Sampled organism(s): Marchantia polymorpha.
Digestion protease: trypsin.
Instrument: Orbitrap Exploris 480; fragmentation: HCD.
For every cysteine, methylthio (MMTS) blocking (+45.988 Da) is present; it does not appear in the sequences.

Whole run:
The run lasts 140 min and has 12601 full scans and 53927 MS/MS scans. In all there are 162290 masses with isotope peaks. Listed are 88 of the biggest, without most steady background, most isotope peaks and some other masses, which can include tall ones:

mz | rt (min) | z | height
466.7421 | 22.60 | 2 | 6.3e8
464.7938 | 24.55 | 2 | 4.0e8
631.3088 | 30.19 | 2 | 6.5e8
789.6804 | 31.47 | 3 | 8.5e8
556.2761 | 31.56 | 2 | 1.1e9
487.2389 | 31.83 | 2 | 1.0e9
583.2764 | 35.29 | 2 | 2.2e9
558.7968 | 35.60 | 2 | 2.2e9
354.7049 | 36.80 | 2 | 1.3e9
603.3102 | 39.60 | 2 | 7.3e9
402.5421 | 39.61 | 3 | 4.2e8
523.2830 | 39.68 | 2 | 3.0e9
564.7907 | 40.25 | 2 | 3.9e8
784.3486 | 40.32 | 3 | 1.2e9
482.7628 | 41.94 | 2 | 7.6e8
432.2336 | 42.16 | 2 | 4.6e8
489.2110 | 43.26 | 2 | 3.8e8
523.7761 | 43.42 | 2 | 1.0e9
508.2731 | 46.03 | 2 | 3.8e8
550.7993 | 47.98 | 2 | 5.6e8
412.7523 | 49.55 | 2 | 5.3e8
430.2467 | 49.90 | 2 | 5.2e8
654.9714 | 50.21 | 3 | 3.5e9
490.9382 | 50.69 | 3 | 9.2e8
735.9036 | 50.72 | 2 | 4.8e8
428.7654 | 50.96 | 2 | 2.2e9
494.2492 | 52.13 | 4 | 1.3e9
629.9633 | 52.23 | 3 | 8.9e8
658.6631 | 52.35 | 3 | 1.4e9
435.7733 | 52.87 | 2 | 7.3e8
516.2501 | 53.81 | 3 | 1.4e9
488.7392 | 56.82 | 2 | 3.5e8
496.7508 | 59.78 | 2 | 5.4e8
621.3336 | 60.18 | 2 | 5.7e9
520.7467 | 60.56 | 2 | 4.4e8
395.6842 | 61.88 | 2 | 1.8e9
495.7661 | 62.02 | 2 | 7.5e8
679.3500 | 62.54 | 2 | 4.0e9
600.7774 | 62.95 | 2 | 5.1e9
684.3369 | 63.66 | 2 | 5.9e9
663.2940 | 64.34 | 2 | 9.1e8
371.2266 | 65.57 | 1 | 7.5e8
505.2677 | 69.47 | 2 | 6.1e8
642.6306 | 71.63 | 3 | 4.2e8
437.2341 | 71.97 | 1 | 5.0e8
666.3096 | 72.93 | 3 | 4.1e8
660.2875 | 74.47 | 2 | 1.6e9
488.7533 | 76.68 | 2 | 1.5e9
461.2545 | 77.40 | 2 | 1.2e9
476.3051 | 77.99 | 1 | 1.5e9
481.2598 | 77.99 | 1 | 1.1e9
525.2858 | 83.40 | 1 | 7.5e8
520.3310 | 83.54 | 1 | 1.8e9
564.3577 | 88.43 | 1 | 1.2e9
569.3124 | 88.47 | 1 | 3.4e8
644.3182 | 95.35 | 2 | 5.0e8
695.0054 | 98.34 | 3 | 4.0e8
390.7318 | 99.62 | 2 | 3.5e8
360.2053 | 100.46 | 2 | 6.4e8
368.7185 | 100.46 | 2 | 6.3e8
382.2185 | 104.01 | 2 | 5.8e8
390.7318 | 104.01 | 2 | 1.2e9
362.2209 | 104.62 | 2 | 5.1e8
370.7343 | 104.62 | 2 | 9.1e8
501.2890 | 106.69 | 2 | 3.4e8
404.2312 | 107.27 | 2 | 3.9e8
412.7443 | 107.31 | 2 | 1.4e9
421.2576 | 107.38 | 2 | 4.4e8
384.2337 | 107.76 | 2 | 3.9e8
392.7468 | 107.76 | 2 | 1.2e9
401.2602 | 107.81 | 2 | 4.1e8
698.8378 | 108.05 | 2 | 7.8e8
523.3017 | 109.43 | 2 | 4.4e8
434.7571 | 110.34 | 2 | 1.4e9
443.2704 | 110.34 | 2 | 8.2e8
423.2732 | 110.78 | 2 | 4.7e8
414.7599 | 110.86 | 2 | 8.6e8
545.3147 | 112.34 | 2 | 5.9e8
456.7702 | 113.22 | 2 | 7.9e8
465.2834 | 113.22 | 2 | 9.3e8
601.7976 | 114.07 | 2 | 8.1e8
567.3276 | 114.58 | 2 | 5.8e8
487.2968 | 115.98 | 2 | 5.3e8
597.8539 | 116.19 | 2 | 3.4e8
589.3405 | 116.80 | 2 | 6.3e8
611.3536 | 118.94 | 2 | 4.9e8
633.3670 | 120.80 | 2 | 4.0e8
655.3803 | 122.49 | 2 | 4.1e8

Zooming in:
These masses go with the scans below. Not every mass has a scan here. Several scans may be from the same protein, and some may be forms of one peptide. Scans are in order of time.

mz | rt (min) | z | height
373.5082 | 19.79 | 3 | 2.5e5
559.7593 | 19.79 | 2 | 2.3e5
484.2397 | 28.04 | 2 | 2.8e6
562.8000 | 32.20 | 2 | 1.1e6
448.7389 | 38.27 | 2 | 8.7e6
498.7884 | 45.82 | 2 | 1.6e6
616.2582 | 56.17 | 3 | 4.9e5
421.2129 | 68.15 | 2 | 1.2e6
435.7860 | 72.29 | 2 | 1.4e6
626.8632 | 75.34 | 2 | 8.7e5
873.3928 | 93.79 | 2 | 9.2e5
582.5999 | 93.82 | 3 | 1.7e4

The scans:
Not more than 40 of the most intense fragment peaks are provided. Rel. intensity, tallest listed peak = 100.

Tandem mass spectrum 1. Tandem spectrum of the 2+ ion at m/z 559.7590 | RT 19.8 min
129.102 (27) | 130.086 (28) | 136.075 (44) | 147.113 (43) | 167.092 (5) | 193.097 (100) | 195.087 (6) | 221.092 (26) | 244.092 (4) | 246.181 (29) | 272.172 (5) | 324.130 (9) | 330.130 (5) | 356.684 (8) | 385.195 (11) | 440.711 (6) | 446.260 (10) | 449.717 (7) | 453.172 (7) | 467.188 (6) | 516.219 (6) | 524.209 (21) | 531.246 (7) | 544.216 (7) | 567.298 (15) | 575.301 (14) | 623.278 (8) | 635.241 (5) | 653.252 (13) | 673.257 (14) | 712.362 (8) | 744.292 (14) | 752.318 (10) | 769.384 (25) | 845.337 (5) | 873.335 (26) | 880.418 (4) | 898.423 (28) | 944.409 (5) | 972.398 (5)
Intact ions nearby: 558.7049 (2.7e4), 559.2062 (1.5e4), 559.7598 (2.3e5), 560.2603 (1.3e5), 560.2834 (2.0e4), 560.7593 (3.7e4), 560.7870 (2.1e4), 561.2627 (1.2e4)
Assigned peaks: y1-H2O 129.102, y1-NH3 130.086, Y immonium 136.075, y1 147.113, int(GH-CO) 167.092, a2 193.097, int(GH) 195.087, b2 221.092, y2 246.181, int(EGH) 324.130, int(EAE) 330.130, y6(2+) 356.684, y7(2+) 385.195, y8-H2O(2+) 440.711, y4 446.260, y8(2+) 449.717, int(EGHE) 453.172, int(HEAE) 467.188, a5 516.219, y9(2+) 531.246, b5 544.216, y5 575.301, b6 673.257, y6 712.362, b7 744.292, y7 769.384, a8 845.337, b8 873.335, y8-H2O 880.418, y8 898.423, a9 944.409, b9 972.398
Matches:
* GYEGHEAEVK - very strong, 99%

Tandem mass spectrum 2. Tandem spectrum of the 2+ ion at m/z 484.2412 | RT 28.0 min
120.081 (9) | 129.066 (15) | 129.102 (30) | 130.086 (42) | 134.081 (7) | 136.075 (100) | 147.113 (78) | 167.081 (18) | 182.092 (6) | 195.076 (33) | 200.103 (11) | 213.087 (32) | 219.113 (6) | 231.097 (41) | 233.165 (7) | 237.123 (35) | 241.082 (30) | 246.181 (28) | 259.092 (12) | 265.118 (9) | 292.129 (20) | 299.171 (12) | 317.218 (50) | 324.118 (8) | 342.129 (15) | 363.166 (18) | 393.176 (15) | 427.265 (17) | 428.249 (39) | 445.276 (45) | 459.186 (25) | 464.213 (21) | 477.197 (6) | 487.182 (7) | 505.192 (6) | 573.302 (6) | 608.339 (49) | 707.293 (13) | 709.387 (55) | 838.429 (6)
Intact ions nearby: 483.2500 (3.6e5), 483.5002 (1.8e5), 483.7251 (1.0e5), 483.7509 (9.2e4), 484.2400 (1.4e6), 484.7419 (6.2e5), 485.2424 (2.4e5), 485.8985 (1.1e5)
Assigned peaks: y1-H2O 129.102, y1-NH3 130.086, Y immonium 136.075, y1 147.113, int(QA) 200.103, a2 231.097, int(TY-CO) 237.123, b2-H2O 241.082, y2 246.181, b2 259.092, int(TY) 265.118, int(YQ) 292.129, int(QAV) 299.171, y3 317.218, b3-H2O 342.129, int(YQA) 363.166, int(TYQ) 393.176, y4-H2O 427.265, y4-NH3 428.249, y4 445.276, int(TYQA) 464.213, b4-H2O 505.192, y5 608.339, y6 709.387, y7 838.429
Matches:
* EETYQAVK - very strong, 99%

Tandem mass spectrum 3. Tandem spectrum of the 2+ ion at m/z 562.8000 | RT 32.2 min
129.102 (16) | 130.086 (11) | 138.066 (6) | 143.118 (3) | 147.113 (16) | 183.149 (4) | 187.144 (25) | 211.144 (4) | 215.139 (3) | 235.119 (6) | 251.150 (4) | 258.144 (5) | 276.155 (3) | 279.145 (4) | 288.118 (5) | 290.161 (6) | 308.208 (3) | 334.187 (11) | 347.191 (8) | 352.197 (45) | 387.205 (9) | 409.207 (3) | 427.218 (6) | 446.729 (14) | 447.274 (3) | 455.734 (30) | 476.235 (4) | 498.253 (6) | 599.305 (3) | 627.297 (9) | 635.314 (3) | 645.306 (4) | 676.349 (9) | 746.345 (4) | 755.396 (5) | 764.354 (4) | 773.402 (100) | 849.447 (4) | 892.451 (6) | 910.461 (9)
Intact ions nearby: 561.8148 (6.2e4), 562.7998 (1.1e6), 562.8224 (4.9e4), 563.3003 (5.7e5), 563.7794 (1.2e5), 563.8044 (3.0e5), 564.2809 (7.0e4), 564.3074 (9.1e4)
Assigned peaks: y1-H2O 129.102, y1-NH3 130.086, y1 147.113, int(PL-CO) 183.149, a2 187.144, int(PL) 211.144, b2 215.139, int(HP) 235.119, int(LH) 251.150, y2-H2O 258.144, y2 276.155, int(SEA) 288.118, b3-H2O 334.187, y3 347.191, b3 352.197, y7(2+) 387.205, int(PLSE) 427.218, y8-H2O(2+) 446.729, y8(2+) 455.734, y4 476.235, int(PLSEA) 498.253, int(PLSEAE) 627.297, y6 676.349, y7-H2O 755.396, y7 773.402, b8 849.447, y8-H2O 892.451, y8 910.461
Matches:
* TLHPLSEAEK - very strong, 99%

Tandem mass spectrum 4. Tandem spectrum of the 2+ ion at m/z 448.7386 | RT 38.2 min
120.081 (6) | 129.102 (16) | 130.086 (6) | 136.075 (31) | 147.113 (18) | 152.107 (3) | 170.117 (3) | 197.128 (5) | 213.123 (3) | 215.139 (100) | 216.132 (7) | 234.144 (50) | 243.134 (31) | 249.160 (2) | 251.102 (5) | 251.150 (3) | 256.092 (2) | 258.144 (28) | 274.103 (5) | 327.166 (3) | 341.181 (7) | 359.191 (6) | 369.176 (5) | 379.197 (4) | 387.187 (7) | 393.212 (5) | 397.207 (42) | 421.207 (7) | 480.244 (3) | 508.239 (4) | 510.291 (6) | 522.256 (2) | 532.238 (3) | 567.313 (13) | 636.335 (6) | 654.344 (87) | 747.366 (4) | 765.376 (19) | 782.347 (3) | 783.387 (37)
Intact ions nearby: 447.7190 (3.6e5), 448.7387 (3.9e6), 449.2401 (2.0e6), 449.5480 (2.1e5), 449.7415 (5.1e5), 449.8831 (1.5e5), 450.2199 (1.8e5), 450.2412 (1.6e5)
Assigned peaks: y1-H2O 129.102, y1-NH3 130.086, Y immonium 136.075, y1 147.113, a2 215.139, y2-H2O 216.132, y2 234.144, b2 243.134, int(YS) 251.102, int(ESG-H2O) 256.092, int(SGL) 258.144, int(ESG) 274.103, a4 359.191, b4-H2O 369.176, y3-H2O 379.197, b4 387.187, y3 397.207, int(SGLY) 421.207, y4 510.291, y5 567.313, y6-H2O 636.335, y6 654.344, y7-H2O 765.376, y7 783.387
Matches:
* LESGLYSK - very strong, 99%

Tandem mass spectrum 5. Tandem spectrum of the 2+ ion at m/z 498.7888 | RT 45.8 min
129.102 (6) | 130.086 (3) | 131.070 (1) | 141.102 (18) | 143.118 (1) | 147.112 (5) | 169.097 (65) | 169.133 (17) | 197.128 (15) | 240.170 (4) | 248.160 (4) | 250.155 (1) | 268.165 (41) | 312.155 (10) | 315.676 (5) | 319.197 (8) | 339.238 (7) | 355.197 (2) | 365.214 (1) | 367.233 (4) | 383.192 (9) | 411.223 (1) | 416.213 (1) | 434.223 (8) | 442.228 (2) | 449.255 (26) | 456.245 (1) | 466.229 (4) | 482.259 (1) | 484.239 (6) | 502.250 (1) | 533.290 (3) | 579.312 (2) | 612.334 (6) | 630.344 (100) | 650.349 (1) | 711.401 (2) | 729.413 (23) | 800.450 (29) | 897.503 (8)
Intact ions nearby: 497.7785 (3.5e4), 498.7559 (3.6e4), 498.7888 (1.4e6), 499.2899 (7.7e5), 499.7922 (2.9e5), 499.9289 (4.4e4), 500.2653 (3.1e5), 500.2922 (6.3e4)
Assigned peaks: y1-H2O 129.102, y1-NH3 130.086, int(PA-CO) 141.102, y1 147.112, int(PA) 169.097, a2 169.133, b2 197.128, a3 240.170, y2 248.160, b3-H2O 250.155, b3 268.165, int(PVD) 312.155, y6(2+) 315.676, y3 319.197, a4 339.238, y7(2+) 365.214, b4 367.233, int(PVDA) 383.192, int(VPVD) 411.223, y4-H2O 416.213, y4 434.223, y9(2+) 449.255, int(PVDAT) 484.239, y5 533.290, int(PAVPVD) 579.312, y6-H2O 612.334, y6 630.344, y7-H2O 711.401, y7 729.413, y8 800.450, y9 897.503
Matches:
* VPAVPVDATK - very strong, 99%

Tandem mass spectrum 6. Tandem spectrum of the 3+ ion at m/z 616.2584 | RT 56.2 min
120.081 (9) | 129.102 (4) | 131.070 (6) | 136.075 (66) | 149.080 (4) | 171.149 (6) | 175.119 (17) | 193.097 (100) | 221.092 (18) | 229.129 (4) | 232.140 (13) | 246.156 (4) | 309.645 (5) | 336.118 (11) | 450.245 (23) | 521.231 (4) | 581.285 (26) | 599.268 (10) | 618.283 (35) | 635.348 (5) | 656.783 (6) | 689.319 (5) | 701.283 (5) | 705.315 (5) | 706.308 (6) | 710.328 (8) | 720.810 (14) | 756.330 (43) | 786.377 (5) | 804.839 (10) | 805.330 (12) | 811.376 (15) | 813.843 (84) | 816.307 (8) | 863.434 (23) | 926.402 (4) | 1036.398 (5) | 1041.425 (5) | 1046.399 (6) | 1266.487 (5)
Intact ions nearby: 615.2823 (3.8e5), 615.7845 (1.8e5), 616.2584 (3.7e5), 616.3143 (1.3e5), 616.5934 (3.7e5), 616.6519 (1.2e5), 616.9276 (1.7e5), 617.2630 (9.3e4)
Assigned peaks: F immonium 120.081, Y immonium 136.075, y1 175.119, a2 193.097, b2 221.092, y2-NH3 229.129, y2 246.156, b3 336.118, y4 450.245, y5 581.285, y10(2+) 599.268, y11(2+) 656.783, y6 710.328, y12(2+) 720.810, y13(2+) 756.330, y14-H2O(2+) 804.839, y14-NH3(2+) 805.330, y7 811.376, y14(2+) 813.843, y8 926.402, b9 1036.398, y9 1041.425, b11 1266.487
Matches:
* GYDAQDRDDTEMGFAR - very strong, 99%

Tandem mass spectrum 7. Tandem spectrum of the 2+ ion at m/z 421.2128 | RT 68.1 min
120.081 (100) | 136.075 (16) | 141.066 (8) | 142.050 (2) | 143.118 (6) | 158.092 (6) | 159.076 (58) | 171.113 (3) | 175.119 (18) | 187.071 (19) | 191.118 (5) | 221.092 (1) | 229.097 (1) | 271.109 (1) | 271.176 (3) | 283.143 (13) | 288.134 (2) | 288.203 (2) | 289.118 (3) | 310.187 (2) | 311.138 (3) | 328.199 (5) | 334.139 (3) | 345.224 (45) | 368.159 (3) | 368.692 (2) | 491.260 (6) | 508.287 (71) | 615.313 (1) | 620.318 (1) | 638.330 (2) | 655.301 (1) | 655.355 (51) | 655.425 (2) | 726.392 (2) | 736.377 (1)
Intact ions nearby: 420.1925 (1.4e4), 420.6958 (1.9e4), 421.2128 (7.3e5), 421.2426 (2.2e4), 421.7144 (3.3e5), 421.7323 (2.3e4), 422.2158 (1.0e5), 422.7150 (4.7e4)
Assigned peaks: F immonium 120.081, Y immonium 136.075, int(GI-CO) 143.118, y1-NH3 158.092, a2 159.076, int(GI) 171.113, y1 175.119, b2 187.071, int(YG) 221.092, y2-NH3 271.176, int(FY-CO) 283.143, y2 288.203, int(FY) 311.138, y3-NH3 328.199, b3 334.139, y3 345.224, int(FYG) 368.159, y4-NH3 491.260, y4 508.287, y5-NH3 638.330, y5 655.355, y6 726.392
Matches:
* DAFYGIR - very strong, 99%

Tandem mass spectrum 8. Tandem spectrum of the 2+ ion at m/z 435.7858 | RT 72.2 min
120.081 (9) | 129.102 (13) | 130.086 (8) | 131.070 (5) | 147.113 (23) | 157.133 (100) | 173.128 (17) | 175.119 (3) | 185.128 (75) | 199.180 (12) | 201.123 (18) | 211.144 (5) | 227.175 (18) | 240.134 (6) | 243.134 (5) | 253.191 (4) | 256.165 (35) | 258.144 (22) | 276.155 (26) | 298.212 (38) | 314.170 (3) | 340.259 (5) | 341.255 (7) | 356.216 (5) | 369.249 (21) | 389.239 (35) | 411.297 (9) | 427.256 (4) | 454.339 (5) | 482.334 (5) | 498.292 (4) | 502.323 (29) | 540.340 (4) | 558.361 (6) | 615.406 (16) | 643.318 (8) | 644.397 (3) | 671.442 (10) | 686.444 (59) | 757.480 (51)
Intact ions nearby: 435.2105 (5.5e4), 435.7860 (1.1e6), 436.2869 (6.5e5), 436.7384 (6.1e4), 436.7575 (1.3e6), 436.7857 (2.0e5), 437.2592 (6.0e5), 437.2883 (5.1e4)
Assigned peaks: y1-H2O 129.102, y1-NH3 130.086, y1 147.113, a2 157.133, b2 185.128, int(LL-CO) 199.180, int(LL) 227.175, int(LE) 243.134, b3 256.165, y2-H2O 258.144, y2 276.155, int(ALL) 298.212, int(LLL) 340.259, a4 341.255, int(LLE) 356.216, b4 369.249, y3 389.239, int(ALLL) 411.297, a5 454.339, b5 482.334, y4 502.323, y5 615.406, y6 686.444, y7 757.480
Matches:
* LAALLLEK - very strong, 99%

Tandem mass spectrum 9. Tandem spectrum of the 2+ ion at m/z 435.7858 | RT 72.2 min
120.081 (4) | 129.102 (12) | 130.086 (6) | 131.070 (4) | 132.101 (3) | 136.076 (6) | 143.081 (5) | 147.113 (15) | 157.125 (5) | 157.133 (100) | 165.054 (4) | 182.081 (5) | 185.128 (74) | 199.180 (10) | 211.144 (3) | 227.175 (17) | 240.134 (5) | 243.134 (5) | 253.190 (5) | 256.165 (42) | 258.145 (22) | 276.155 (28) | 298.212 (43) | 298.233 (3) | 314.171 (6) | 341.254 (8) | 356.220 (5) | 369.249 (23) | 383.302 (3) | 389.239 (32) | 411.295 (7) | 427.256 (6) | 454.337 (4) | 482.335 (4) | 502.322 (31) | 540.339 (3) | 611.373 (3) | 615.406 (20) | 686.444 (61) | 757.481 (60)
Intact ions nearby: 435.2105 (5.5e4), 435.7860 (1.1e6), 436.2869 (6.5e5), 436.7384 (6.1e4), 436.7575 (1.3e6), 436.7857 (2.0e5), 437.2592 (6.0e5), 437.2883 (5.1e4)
The same precursor as scan 8 and at about the same time. The peaks in common include scan 8's b5, y1, y2, y3, y4, y5, y6 and y7.
Assigned peaks: y1-H2O 129.102, y1-NH3 130.086, int(AA) 143.081, y1 147.113, a2 157.133, b2 185.128, int(LL-CO) 199.180, int(LL) 227.175, int(LE) 243.134, b3 256.165, y2-H2O 258.145, y2 276.155, int(ALL) 298.212, a4 341.254, int(LLE) 356.220, b4 369.249, y3 389.239, int(ALLL) 411.295, a5 454.337, b5 482.335, y4 502.322, y5 615.406, y6 686.444, y7 757.481
Matches:
* LAALLLEK - very strong, 99%

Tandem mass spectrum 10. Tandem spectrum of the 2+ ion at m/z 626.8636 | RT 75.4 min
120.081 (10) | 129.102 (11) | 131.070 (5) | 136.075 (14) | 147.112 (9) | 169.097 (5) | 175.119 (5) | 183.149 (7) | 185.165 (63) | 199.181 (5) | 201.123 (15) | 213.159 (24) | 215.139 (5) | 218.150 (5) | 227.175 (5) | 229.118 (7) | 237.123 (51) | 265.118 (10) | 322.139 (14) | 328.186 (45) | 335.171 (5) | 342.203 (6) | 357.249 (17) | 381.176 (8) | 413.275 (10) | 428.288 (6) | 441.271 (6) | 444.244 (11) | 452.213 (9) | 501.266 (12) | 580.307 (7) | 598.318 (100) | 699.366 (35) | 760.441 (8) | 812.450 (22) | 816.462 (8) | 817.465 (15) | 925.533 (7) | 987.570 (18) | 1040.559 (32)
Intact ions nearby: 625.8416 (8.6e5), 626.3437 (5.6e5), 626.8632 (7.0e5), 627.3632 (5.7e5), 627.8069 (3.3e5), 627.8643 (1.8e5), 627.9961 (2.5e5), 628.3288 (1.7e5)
Assigned peaks: y1-H2O 129.102, y1 147.112, a2 185.165, int(IL-CO) 199.181, y2-NH3 201.123, b2 213.159, int(LT) 215.139, y2 218.150, int(IL) 227.175, int(DI) 229.118, b3 328.186, int(DIL) 342.203, int(PGPE) 381.176, a4 413.275, b4 441.271, y4 444.244, int(PGPEA) 452.213, y5 501.266, y6-H2O 580.307, y6 598.318, y7 699.366, y8 812.450, y9 925.533, y10 1040.559
Matches:
* LVDILTPGPEAK - strong, 90%

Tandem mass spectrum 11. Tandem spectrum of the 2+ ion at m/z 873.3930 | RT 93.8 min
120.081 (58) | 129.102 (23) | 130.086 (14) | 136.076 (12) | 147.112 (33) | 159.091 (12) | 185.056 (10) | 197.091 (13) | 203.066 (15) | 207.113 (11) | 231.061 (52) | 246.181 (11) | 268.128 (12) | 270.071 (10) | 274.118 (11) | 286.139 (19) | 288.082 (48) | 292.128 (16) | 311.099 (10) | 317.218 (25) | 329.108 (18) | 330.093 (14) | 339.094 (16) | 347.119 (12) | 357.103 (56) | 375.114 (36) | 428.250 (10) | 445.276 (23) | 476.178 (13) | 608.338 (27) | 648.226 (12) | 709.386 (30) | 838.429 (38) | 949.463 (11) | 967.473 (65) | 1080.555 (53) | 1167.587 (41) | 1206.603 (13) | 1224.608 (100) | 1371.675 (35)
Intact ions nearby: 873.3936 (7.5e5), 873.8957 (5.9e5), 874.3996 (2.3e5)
Compared with scan 2, this peptide measures about 778.30 Da heavier. Shared peaks include that scan's y1, y2, y3, y4, y5, y6 and y7.
Assigned peaks: F immonium 120.081, y1-H2O 129.102, y1-NH3 130.086, Y immonium 136.076, y1 147.112, a2 203.066, b2 231.061, y2 246.181, b3-H2O 270.071, b3 288.082, int(YQ) 292.128, y3 317.218, a4 347.119, b4-H2O 357.103, b4 375.114, y4-NH3 428.250, y4 445.276, y5 608.338, b7-H2O 648.226, y6 709.386, y7 838.429, y8-H2O 949.463, y8 967.473, y9 1080.555, y10 1167.587, y11-H2O 1206.603, y11 1224.608, y12 1371.675
Matches:
* DDGSFGSLEETYQAVK - very strong, 99%

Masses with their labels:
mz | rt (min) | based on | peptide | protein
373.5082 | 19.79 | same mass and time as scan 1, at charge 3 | GYEGHEAEVK | Dolichyl-diphosphooligosaccharide--protein glycosyltransferase subunit 2 (A0A176WLM7)
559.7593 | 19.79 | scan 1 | GYEGHEAEVK | Dolichyl-diphosphooligosaccharide--protein glycosyltransferase subunit 2 (A0A176WLM7)
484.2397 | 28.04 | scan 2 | EETYQAVK | Dolichyl-diphosphooligosaccharide--protein glycosyltransferase subunit 2 (A0A176WLM7)
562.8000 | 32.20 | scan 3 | TLHPLSEAEK | Dolichyl-diphosphooligosaccharide--protein glycosyltransferase subunit 2 (A0A176WLM7)
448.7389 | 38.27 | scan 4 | LESGLYSK | AAA+ ATPase domain-containing protein (A0A176WQF9)
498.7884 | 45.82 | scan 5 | VPAVPVDATK | Dolichyl-diphosphooligosaccharide--protein glycosyltransferase subunit 2 (A0A176WLM7)
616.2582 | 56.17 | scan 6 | GYDAQDRDDTEMGFAR | EF-hand domain-containing protein (A0A176VIC0)
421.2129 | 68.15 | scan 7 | DAFYGIR | Dolichyl-diphosphooligosaccharide--protein glycosyltransferase subunit 2 (A0A176WLM7)
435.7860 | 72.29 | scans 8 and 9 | LAALLLEK | AAA+ ATPase domain-containing protein (A0A176WQF9)
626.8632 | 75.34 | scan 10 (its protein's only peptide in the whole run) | LVDILTPGPEAK | ABC transporter B family member 26, chloroplastic (A0AAF6ARK9) (rests on one peptide)
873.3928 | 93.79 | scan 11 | DDGSFGSLEETYQAVK | Dolichyl-diphosphooligosaccharide--protein glycosyltransferase subunit 2 (A0A176WLM7)
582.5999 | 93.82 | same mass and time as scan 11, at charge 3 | DDGSFGSLEETYQAVK | Dolichyl-diphosphooligosaccharide--protein glycosyltransferase subunit 2 (A0A176WLM7)

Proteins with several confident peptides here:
- Scans 1, 2, 3, 5, 7 and 11: 6 peptides of Dolichyl-diphosphooligosaccharide--protein glycosyltransferase subunit 2 (AXG93_3105s1190, A0A176WLM7). These scans cover residues 26-35, 46-61, 92-98, 204-213 and 566-575 of its 695 residues.
- Scans 4, 8 and 9: 2 peptides of AAA+ ATPase domain-containing protein (AXG93_2528s1390, A0A176WQF9). These scans cover residues 568-575 and 690-697 of its 719 residues.